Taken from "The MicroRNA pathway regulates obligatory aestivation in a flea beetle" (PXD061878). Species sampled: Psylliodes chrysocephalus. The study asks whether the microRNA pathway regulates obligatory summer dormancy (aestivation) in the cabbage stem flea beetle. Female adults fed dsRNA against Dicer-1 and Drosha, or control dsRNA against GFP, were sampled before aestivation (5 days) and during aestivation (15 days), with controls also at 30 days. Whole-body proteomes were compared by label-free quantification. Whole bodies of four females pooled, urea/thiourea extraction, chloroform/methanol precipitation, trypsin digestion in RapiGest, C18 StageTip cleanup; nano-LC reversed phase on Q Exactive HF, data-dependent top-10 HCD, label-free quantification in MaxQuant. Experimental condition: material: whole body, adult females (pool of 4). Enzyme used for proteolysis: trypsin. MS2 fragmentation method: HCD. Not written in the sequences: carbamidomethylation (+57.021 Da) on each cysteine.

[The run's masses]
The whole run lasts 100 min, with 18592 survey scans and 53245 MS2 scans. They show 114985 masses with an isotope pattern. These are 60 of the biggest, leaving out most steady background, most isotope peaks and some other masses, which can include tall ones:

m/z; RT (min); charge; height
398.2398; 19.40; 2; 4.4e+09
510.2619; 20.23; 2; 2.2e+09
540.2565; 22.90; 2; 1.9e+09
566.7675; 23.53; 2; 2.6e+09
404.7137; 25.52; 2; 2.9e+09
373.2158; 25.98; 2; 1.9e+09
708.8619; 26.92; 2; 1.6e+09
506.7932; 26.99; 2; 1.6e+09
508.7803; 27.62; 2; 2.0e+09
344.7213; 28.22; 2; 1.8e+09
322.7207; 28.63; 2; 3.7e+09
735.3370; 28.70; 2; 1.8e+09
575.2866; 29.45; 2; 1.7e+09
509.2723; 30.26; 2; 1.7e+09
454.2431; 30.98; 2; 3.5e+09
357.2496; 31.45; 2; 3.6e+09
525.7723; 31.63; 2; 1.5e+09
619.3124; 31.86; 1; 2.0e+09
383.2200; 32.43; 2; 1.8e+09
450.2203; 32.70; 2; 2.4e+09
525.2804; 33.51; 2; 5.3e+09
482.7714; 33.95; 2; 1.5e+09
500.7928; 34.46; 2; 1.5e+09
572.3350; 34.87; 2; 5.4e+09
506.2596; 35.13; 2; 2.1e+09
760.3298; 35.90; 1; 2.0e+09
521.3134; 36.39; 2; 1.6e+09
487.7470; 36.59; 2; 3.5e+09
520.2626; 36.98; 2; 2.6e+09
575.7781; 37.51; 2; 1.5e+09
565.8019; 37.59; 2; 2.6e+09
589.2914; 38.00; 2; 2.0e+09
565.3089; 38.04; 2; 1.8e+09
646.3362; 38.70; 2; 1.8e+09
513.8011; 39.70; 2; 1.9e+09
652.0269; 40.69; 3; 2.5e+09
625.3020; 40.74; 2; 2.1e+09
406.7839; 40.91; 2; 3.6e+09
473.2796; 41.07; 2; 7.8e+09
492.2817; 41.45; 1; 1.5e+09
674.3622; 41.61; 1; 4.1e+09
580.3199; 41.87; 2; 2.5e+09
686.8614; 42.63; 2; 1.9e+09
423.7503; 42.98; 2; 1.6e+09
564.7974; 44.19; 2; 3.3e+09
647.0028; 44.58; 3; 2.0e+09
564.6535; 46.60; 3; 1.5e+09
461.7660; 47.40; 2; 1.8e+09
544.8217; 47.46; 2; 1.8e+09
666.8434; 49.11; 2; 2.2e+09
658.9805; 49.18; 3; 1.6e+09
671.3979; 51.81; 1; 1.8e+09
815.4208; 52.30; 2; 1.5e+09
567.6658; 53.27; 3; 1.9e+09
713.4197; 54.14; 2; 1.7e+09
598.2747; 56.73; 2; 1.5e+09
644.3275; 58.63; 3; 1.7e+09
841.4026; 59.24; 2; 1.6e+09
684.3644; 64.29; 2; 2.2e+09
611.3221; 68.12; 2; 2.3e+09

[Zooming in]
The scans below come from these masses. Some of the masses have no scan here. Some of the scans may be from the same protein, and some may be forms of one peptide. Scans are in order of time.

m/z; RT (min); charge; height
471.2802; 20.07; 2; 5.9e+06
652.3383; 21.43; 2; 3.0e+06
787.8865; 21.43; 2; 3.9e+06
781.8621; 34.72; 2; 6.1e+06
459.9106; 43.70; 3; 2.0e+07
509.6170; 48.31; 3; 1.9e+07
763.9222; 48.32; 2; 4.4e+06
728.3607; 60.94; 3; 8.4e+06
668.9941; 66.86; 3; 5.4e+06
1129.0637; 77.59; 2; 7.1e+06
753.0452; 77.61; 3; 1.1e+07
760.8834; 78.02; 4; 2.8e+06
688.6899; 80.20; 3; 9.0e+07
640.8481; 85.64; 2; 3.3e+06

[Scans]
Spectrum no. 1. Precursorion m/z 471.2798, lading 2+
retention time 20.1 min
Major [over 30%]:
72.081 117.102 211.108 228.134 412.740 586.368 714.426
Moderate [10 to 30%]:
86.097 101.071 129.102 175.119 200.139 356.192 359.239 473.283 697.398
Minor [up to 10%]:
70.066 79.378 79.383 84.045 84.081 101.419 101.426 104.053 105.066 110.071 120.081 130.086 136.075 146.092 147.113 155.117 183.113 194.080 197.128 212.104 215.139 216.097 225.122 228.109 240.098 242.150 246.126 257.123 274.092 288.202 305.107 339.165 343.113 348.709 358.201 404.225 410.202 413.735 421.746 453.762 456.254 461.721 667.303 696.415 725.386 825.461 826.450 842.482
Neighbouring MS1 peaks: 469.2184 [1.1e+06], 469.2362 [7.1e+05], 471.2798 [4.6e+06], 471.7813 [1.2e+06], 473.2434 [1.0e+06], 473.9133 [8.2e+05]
Suggested sequence: VQQLNAIR
Certainty: very high, 99%
Peaks accounted for:
| m/z | ion |
|---|---|
| 72.081 | imm V |
| 714.426 | y6 |
| 228.134 | b2 |
| 211.108 | b2-17 |
| 586.368 | y5 |
| 200.139 | a2 |
| 473.283 | y4 |
| 86.097 | imm L/I |
| 175.119 | y1 |
| 101.071 | imm Q |
| 356.192 | b3 |
| 697.398 | y6-17 |
| 359.239 | y3 |
| 825.461 | y7-17 |
| 288.202 | y2 |
| 257.123 | int(QQ) |
| 842.482 | y7 |
| 456.254 | y4-17 |
| 84.045 | imm Q-17 |
| 421.746 | y7^2 |
| 339.165 | b3-17 |
| 242.150 | int(QL) |

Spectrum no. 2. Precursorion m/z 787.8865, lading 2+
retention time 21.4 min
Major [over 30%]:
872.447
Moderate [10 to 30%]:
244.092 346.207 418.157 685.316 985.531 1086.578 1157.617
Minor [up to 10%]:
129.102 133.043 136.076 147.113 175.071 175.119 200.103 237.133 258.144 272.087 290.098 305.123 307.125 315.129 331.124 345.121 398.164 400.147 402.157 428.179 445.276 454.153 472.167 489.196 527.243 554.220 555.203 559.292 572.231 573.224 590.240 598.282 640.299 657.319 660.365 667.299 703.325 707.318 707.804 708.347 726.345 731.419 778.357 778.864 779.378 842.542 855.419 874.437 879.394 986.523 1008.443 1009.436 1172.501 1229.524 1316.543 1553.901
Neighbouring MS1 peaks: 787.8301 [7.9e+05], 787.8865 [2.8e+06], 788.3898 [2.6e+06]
Suggested sequence: SSDQATLPDNTVAQK
Certainty: very high, 99%
Peaks accounted for:
| m/z | ion |
|---|---|
| 872.447 | y8 |
| 1086.578 | y10 |
| 985.531 | y9 |
| 685.316 | b7-18 |
| 244.092 | int(DQ) |
| 346.207 | y3 |
| 1157.617 | y11 |
| 418.157 | b4 |
| 572.231 | b6-18 |
| 489.196 | b5 |
| 590.240 | b6 |
| 779.378 | precursor-17^2 |
| 272.087 | b3-18 |
| 129.102 | y1-18 |
| 290.098 | b3 |
| 147.113 | y1 |
| 331.124 | int(SDQ) |
| 703.325 | b7 |
| 598.282 | int(PDNTVA) |
| 258.144 | y2-17 |
| 200.103 | int(QA) |
| 855.419 | y8-17 |
| 428.179 | int(PDNT) |
| 175.071 | b2 |
| 472.167 | b5-17 |
| 315.129 | int(DQA) |
| 527.243 | int(PDNTV) |
| 660.365 | y6 |
| 445.276 | y4 |
| 400.147 | b4-18 |

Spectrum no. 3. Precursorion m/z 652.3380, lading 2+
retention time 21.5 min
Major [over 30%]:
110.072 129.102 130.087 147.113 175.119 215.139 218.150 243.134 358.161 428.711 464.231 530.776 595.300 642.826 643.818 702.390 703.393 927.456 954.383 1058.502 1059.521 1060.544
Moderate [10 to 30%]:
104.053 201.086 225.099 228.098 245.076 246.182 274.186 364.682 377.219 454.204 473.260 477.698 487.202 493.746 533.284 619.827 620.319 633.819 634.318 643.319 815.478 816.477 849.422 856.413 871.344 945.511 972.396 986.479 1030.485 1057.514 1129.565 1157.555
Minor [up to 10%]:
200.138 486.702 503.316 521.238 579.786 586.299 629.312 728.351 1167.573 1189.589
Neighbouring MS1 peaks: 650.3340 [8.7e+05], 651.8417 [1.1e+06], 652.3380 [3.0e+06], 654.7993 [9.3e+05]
Suggested sequence: REEELAQAMVK
Certainty: very high, 99%
Peaks accounted for:
| m/z | ion |
|---|---|
| 147.113 | y1 |
| 129.102 | y1-18 |
| 1058.502 | b9 |
| 643.818 | precursor-17^2 |
| 130.087 | y1-17 |
| 927.456 | b8 |
| 464.231 | b8^2 |
| 428.711 | b7^2 |
| 104.053 | imm M |
| 246.182 | y2 |
| 364.682 | b6^2 |
| 643.319 | precursor-18^2 |
| 1157.555 | b10 |
| 377.219 | y3 |
| 1129.565 | y10-18 |
| 856.413 | b7 |
| 521.238 | b9-17^2 |
| 728.351 | b6 |

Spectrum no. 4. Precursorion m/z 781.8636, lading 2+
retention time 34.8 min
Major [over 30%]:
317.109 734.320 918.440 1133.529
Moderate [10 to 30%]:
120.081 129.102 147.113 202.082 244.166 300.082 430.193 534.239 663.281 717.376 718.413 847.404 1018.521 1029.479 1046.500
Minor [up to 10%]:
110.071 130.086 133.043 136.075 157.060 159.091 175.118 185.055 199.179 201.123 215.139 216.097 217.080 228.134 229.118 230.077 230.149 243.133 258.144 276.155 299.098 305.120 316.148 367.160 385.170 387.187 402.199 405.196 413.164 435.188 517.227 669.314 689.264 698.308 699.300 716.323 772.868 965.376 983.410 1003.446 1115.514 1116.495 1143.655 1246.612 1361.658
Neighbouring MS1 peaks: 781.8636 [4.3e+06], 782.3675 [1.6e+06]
Suggested sequence: SNDLSQALAEEEEK
Certainty: very high, 99%
Peaks accounted for:
| m/z | ion |
|---|---|
| 317.109 | b3 |
| 1133.529 | y10 |
| 918.440 | y8 |
| 734.320 | y6 |
| 847.404 | y7 |
| 202.082 | b2 |
| 129.102 | y1-18 |
| 1046.500 | y9 |
| 663.281 | y5 |
| 534.239 | y4 |
| 147.113 | y1 |
| 1029.479 | b10 |
| 300.082 | b3-17 |
| 430.193 | b4 |
| 201.123 | int(LS) |
| 402.199 | a4 |
| 1246.612 | y11 |
| 258.144 | y2-18 |
| 230.077 | int(ND) |
| 387.187 | y3-18 |
| 276.155 | y2 |
| 517.227 | b5 |
| 185.055 | b2-17 |
| 130.086 | y1-17 |
| 716.323 | b7 |
| 405.196 | y3 |
| 316.148 | int(DLS) |
| 698.308 | b7-18 |
| 229.118 | int(DL) |
| 216.097 | int(SQ) |
| 299.098 | b3-18 |
| 413.164 | b4-17 |
| 1116.495 | y10-17 |
| 699.300 | b7-17 |
| 1115.514 | y10-18 |

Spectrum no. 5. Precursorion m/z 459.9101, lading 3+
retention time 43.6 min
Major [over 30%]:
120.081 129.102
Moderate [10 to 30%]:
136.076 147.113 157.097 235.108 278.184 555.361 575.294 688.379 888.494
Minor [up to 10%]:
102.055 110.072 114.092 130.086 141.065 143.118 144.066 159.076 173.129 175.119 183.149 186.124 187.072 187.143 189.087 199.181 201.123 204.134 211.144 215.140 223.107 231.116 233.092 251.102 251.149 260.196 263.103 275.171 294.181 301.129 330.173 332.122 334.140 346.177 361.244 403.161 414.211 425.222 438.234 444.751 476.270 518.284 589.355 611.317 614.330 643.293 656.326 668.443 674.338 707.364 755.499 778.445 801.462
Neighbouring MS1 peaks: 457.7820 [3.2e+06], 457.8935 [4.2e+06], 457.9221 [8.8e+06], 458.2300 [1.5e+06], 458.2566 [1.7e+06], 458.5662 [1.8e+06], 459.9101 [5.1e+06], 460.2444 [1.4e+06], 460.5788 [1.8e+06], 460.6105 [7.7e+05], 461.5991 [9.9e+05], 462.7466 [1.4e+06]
Suggested sequence: GVADFSIIHYAGK
Certainty: very high, 99%
Peaks accounted for:
| m/z | ion |
|---|---|
| 129.102 | a2 |
| 120.081 | imm F |
| 157.097 | b2 |
| 136.076 | imm Y |
| 688.379 | y6 |
| 575.294 | y5 |
| 147.113 | y1 |
| 235.108 | int(FS) |
| 888.494 | y8 |
| 438.234 | y4 |
| 518.284 | y9^2 |
| 130.086 | y1-17 |
| 801.462 | y7 |
| 187.072 | int(AD) |
| 204.134 | y2 |
| 444.751 | y8^2 |
| 159.076 | int(AD-28) |
| 611.317 | y11^2 |
| 275.171 | y3 |
| 110.072 | imm H |
| 173.129 | int(SI-28) |
| 334.140 | int(ADF) |
| 301.129 | int(HY) |
| 251.149 | int(IH) |
| 186.124 | y2-18 |
| 201.123 | int(SI) |
| 263.103 | int(DF) |
| 414.211 | int(IHY) |

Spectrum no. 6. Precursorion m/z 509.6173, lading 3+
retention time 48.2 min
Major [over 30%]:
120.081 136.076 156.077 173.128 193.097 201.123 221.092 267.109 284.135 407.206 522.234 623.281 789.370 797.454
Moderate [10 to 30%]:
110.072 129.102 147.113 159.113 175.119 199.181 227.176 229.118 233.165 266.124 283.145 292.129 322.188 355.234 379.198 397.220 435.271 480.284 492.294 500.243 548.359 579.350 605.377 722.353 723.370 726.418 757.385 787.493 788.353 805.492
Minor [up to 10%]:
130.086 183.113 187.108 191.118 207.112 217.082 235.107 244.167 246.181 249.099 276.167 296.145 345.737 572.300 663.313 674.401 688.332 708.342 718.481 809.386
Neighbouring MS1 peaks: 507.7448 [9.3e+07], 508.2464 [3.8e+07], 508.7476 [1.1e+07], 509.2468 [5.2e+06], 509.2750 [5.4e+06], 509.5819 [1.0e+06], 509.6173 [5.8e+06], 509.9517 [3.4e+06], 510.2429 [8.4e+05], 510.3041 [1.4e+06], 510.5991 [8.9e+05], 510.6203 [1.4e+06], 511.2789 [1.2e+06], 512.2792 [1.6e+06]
Suggested sequence: IAHLLGLSVTDMTR
Certainty: very high, 99%
Peaks accounted for:
| m/z | ion |
|---|---|
| 623.281 | y5 |
| 407.206 | y3 |
| 522.234 | y4 |
| 110.072 | imm H |
| 605.377 | b6 |
| 322.188 | b3 |
| 787.493 | b8-18 |
| 722.353 | y6 |
| 435.271 | b4 |
| 175.119 | y1 |
| 805.492 | b8 |
| 548.359 | b5 |
| 809.386 | y7 |
| 276.167 | y2 |

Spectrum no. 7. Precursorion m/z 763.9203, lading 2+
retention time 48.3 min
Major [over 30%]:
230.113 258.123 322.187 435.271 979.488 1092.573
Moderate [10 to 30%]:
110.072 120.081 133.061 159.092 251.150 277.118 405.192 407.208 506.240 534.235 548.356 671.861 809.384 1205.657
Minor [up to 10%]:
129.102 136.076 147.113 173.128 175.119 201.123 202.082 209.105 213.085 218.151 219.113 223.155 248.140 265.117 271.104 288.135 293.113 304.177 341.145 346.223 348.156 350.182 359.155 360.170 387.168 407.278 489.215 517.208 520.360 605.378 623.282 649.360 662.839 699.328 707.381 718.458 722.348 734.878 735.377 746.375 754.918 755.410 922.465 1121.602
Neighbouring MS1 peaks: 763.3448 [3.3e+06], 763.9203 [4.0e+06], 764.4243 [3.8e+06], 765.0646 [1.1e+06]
The same neutral mass as scan 6, in a different charge state and at about the same time. Recurring here: that scan's b4, b5, b6, y1, y3, y5, y6 and y7.
Suggested sequence: IAHLLGLSVTDMTR
Certainty: very high, 99%
Peaks accounted for:
| m/z | ion |
|---|---|
| 322.187 | b3 |
| 979.488 | y9 |
| 1092.573 | y10 |
| 435.271 | b4 |
| 110.072 | imm H |
| 671.861 | y12^2 |
| 1205.657 | y11 |
| 405.192 | y7^2 |
| 251.150 | int(HL) |
| 809.384 | y7 |
| 548.356 | b5 |
| 407.208 | y3 |
| 605.378 | b6 |
| 407.278 | a4 |
| 922.465 | y8 |
| 223.155 | int(HL-28) |
| 175.119 | y1 |
| 209.105 | int(AH) |
| 707.381 | y13^2 |
| 520.360 | a5 |
| 623.282 | y5 |
| 755.410 | precursor-17^2 |
| 722.348 | y6 |
| 718.458 | b7 |
| 754.918 | precursor-18^2 |
| 173.128 | int(LS-28) |
| 201.123 | int(LS) |
| 304.177 | b3-18 |

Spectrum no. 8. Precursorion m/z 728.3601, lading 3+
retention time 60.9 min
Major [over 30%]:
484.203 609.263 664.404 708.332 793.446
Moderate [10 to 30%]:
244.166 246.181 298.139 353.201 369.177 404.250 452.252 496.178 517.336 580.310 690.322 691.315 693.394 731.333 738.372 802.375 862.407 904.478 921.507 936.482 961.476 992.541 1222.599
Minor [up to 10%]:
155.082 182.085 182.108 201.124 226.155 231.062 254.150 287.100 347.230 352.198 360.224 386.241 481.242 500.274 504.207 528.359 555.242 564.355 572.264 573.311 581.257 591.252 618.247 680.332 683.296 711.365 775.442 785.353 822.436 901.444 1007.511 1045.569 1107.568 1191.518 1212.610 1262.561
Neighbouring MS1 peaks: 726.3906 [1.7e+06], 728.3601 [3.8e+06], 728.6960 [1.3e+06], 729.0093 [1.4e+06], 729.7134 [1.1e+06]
Suggested sequence: EDNHIVPGVDDAQEFLGTVK
Certainty: very high, 99%
Peaks accounted for:
| m/z | ion |
|---|---|
| 708.332 | b6 |
| 793.446 | y7 |
| 609.263 | b5 |
| 484.203 | int(PGVDD) |
| 664.404 | y6 |
| 404.250 | y4 |
| 862.407 | b8 |
| 921.507 | y8 |
| 369.177 | int(PGVD) |
| 690.322 | b6-18 |
| 496.178 | b4 |
| 517.336 | y5 |
| 904.478 | y8-17 |
| 738.372 | y14^2 |
| 1222.599 | y11 |
| 246.181 | y2 |
| 961.476 | b9 |
| 992.541 | y9 |
| 452.252 | y8-18^2 |
| 591.252 | b5-18 |
| 481.242 | b9^2 |
| 201.124 | int(TV) |
| 775.442 | y7-18 |
| 1107.568 | y10 |
| 155.082 | int(PG) |
| 231.062 | int(DD) |
| 386.241 | y4-18 |
| 555.242 | int(PGVDDA) |
| 347.230 | y3 |
| 1262.561 | b12 |
| 254.150 | int(VPG) |
| 1191.518 | b11 |
| 680.332 | a6 |

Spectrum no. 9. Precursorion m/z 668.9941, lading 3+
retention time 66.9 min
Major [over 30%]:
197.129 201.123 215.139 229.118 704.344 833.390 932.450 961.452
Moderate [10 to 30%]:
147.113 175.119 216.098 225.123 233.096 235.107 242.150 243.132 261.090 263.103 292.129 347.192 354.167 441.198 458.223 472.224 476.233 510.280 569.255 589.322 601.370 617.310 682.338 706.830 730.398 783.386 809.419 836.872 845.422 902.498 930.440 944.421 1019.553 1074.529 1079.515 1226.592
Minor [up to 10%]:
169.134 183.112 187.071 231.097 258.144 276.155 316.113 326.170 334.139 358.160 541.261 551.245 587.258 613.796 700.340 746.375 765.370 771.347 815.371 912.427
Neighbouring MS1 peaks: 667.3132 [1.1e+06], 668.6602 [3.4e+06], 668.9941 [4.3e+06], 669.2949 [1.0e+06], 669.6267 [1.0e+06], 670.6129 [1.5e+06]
Suggested sequence: ELESQLTELQEDLEAEK at M+1
Certainty: very high, 99%
Peaks accounted for:
| m/z | ion |
|---|---|
| 201.123 | int(DL-28) |
| 833.390 | y7 |
| 961.452 | y8 |
| 229.118 | int(DL) |
| 215.139 | a2 |
| 704.344 | y6 |
| 944.421 | y8-17 |
| 347.192 | y3 |
| 225.123 | b2-18 |
| 354.167 | b3-18 |
| 589.322 | y5 |
| 476.233 | y4 |
| 1074.529 | y9 |
| 216.098 | int(SQ) |
| 147.113 | y1 |
| 243.132 | b2 |
| 458.223 | y4-18 |
| 472.224 | y8-18^2 |
| 242.150 | int(QL) |
| 441.198 | b4-18 |
| 682.338 | b6-18 |
| 783.386 | b7-18 |
| 569.255 | b5-18 |
| 930.440 | b8 |
| 912.427 | b8-18 |
| 231.097 | int(TE) |
| 700.340 | b6 |
| 815.371 | y7-18 |
| 258.144 | y2-18 |
| 587.258 | b5 |
| 276.155 | y2 |
| 358.160 | int(EDL) |

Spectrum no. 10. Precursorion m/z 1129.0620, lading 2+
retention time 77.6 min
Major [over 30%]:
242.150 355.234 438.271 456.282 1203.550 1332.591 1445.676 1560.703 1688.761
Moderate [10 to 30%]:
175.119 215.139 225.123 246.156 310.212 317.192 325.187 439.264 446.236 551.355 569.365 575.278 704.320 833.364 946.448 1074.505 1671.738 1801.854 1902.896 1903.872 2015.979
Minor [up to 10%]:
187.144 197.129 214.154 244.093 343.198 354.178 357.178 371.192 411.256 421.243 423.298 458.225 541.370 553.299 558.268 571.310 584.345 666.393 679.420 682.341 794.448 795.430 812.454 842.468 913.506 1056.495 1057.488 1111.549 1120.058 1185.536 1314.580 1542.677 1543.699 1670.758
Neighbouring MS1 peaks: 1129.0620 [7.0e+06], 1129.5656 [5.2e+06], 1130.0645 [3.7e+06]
Suggested sequence: LQLTIQDLEEQLEEEEAAR
Certainty: very high, 99%
Peaks accounted for:
| m/z | ion |
|---|---|
| 242.150 | b2 |
| 1688.761 | y14 |
| 438.271 | b4-18 |
| 1560.703 | y13 |
| 1332.591 | y11 |
| 1203.550 | y10 |
| 456.282 | b4 |
| 1445.676 | y12 |
| 355.234 | b3 |
| 1801.854 | y15 |
| 833.364 | y7 |
| 1902.896 | y16 |
| 946.448 | y8 |
| 1671.738 | y14-17 |
| 1074.505 | y9 |
| 704.320 | y6 |
| 551.355 | b5-18 |
| 317.192 | y3 |
| 575.278 | y5 |
| 446.236 | y4 |
| 215.139 | int(LT) |
| 175.119 | y1 |
| 325.187 | int(QLT-18) |
| 225.123 | b2-17 |
| 2015.979 | y17 |
| 569.365 | b5 |
| 246.156 | y2 |
| 1670.758 | y14-18 |
| 812.454 | b7 |
| 343.198 | int(QLT) |
| 1314.580 | y11-18 |
| 197.129 | int(LT-18) |
| 187.144 | int(LT-28) |
| 357.178 | int(IQD) |
| 244.093 | int(QD) |
| 794.448 | b7-18 |
| 1185.536 | y10-18 |
| 1057.488 | y9-17 |
| 795.430 | b7-17 |
| 214.154 | a2 |
| 1120.058 | precursor-18^2 |
| 371.192 | int(EQL) |
| 541.370 | a5 |
| 458.225 | int(TIQD) |
| 1056.495 | y9-18 |
| 679.420 | b6-18 |

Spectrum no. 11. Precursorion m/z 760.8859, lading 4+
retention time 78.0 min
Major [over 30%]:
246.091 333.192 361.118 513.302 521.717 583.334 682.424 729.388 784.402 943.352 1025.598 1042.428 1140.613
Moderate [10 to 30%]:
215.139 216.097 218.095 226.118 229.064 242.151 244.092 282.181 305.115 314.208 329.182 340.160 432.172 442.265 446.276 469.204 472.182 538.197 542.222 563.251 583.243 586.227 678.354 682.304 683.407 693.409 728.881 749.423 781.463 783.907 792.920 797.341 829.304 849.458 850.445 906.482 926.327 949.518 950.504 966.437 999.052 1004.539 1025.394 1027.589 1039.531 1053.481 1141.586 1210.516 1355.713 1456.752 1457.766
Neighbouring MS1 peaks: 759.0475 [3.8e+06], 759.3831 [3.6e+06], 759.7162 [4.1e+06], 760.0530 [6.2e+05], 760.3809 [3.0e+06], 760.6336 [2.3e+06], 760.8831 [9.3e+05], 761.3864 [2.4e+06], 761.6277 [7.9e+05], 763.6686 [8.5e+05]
Suggested sequence: NMDPQNENVVSLLQTSQDPFVVHIWK at M+2
Certainty: very high, 99%
Peaks accounted for:
| m/z | ion |
|---|---|
| 1025.598 | y8 |
| 246.091 | b2 |
| 583.334 | y4 |
| 333.192 | y2 |
| 784.402 | y13-17^2 |
| 1042.428 | b9 |
| 943.352 | b8 |
| 361.118 | b3 |
| 513.302 | y8^2 |
| 1140.613 | y9 |
| 729.388 | y12^2 M+1 |
| 242.151 | int(LQ) |
| 849.458 | y14^2 |
| 218.095 | a2 |
| 783.907 | y13-18^2 |
| 949.518 | y16^2 |
| 1355.713 | y11 |
| 728.881 | y12^2 |
| 244.092 | int(NE) |
| 1457.766 | y12 M+1 |
| 999.052 | y17^2 |
| 1456.752 | y12 |
| 693.409 | int(PFVVHI) |
| 829.304 | b7 |
| 792.920 | y13^2 |
| 229.064 | b2-17 |
| 1210.516 | b11-18 |
| 226.118 | int(PQ) |
| 781.463 | y6 |
| 432.172 | int(TSQD) |
| 340.160 | int(PQN) |
| 583.243 | int(PQNEN) |
| 472.182 | int(MDPQ) |
| 446.276 | y3 |
| 678.354 | y11^2 |
| 216.097 | int(SQ) |
| 586.227 | b5 |
| 442.265 | int(SLLQ) |
| 314.208 | int(SLL) |
| 926.327 | b8-17 |
| 469.204 | int(PQNE) |
| 1025.394 | b9-17 |

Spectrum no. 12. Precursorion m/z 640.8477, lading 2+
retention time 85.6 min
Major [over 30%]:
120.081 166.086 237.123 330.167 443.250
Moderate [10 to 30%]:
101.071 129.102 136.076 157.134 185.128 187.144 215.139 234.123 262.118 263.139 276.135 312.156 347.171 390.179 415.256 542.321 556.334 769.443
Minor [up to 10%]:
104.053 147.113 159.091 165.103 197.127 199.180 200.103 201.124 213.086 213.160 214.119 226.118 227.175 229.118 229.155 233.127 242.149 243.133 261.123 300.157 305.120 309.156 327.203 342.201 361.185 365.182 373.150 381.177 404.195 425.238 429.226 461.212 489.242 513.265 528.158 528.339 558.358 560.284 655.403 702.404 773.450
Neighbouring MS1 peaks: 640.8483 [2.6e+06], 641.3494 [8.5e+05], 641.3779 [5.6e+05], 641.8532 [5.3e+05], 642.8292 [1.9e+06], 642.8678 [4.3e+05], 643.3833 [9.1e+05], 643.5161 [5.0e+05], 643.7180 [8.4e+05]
Suggested sequence: ITDLIVNFQAF
Certainty: very high, 99%
Peaks accounted for:
| m/z | ion |
|---|---|
| 120.081 | imm F |
| 166.086 | y1 |
| 330.167 | b3 |
| 443.250 | b4 |
| 237.123 | y2 |
| 215.139 | b2 |
| 276.135 | int(FQ) |
| 415.256 | a4 |
| 187.144 | a2 |
| 390.179 | int(NFQ) |
| 101.071 | imm Q |
| 556.334 | b5 |
| 347.171 | y3-18 |
| 312.156 | b3-18 |
| 769.443 | b7 |
| 234.123 | int(NF-28) |
| 262.118 | int(NF) |
| 461.212 | int(NFQA) |
| 200.103 | int(QA) |
| 342.201 | int(DLI) |
| 229.118 | int(DL) |
| 199.180 | int(LI-28) |
| 201.124 | int(DL-28) |
| 227.175 | int(LI) |
| 214.119 | int(VN) |
| 655.403 | b6 |
| 361.185 | int(VNF) |
| 197.127 | b2-18 |
| 327.203 | int(IVN) |
| 213.160 | int(IV) |
| 365.182 | y3 |
| 528.339 | a5 |
| 425.238 | b4-18 |

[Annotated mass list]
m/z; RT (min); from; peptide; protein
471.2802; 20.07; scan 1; VQQLNAIR; Myosin heavy chain, non-muscle (A0A9P0CKH4)
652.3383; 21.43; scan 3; REEELAQAMVK; Myosin heavy chain, non-muscle (A0A9P0CKH4)
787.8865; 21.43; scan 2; SSDQATLPDNTVAQK; Myosin heavy chain, non-muscle (A0A9P0CKH4)
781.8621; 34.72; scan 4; SNDLSQALAEEEEK; Myosin heavy chain, non-muscle (A0A9P0CKH4)
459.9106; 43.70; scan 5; GVADFSIIHYAGK; Myosin heavy chain, non-muscle (A0A9P0CKH4)
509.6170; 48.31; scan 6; IAHLLGLSVTDMTR; Myosin heavy chain, non-muscle (A0A9P0CKH4)
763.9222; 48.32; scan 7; IAHLLGLSVTDMTR; Myosin heavy chain, non-muscle (A0A9P0CKH4)
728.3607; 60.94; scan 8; EDNHIVPGVDDAQEFLGTVK; Myosin heavy chain, non-muscle (A0A9P0CKH4)
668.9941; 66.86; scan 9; ELESQLTELQEDLEAEK at M+1; Myosin heavy chain, non-muscle (A0A9P0CKH4)
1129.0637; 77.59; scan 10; LQLTIQDLEEQLEEEEAAR; Myosin heavy chain, non-muscle (A0A9P0CKH4)
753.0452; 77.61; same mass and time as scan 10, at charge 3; LQLTIQDLEEQLEEEEAAR; Myosin heavy chain, non-muscle (A0A9P0CKH4)
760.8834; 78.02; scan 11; NMDPQNENVVSLLQTSQDPFVVHIWK at M+2; Myosin heavy chain, non-muscle (A0A9P0CKH4)
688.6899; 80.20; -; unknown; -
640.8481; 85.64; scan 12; ITDLIVNFQAF; Myosin heavy chain, non-muscle (A0A9P0CKH4)

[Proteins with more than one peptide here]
- Scans 1, 2, 3, 4, 5, 6, 7, 8, 9, 10, 11 and 12: 11 peptides of Myosin heavy chain, non-muscle (PSYICH_LOCUS2261, A0A9P0CKH4). These scans cover residues 343-362, 397-425, 598-610, 622-647, 795-805, 819-826, 957-975, 1017-1030, 1097-1107 and 1124-1140 of its 1982 residues.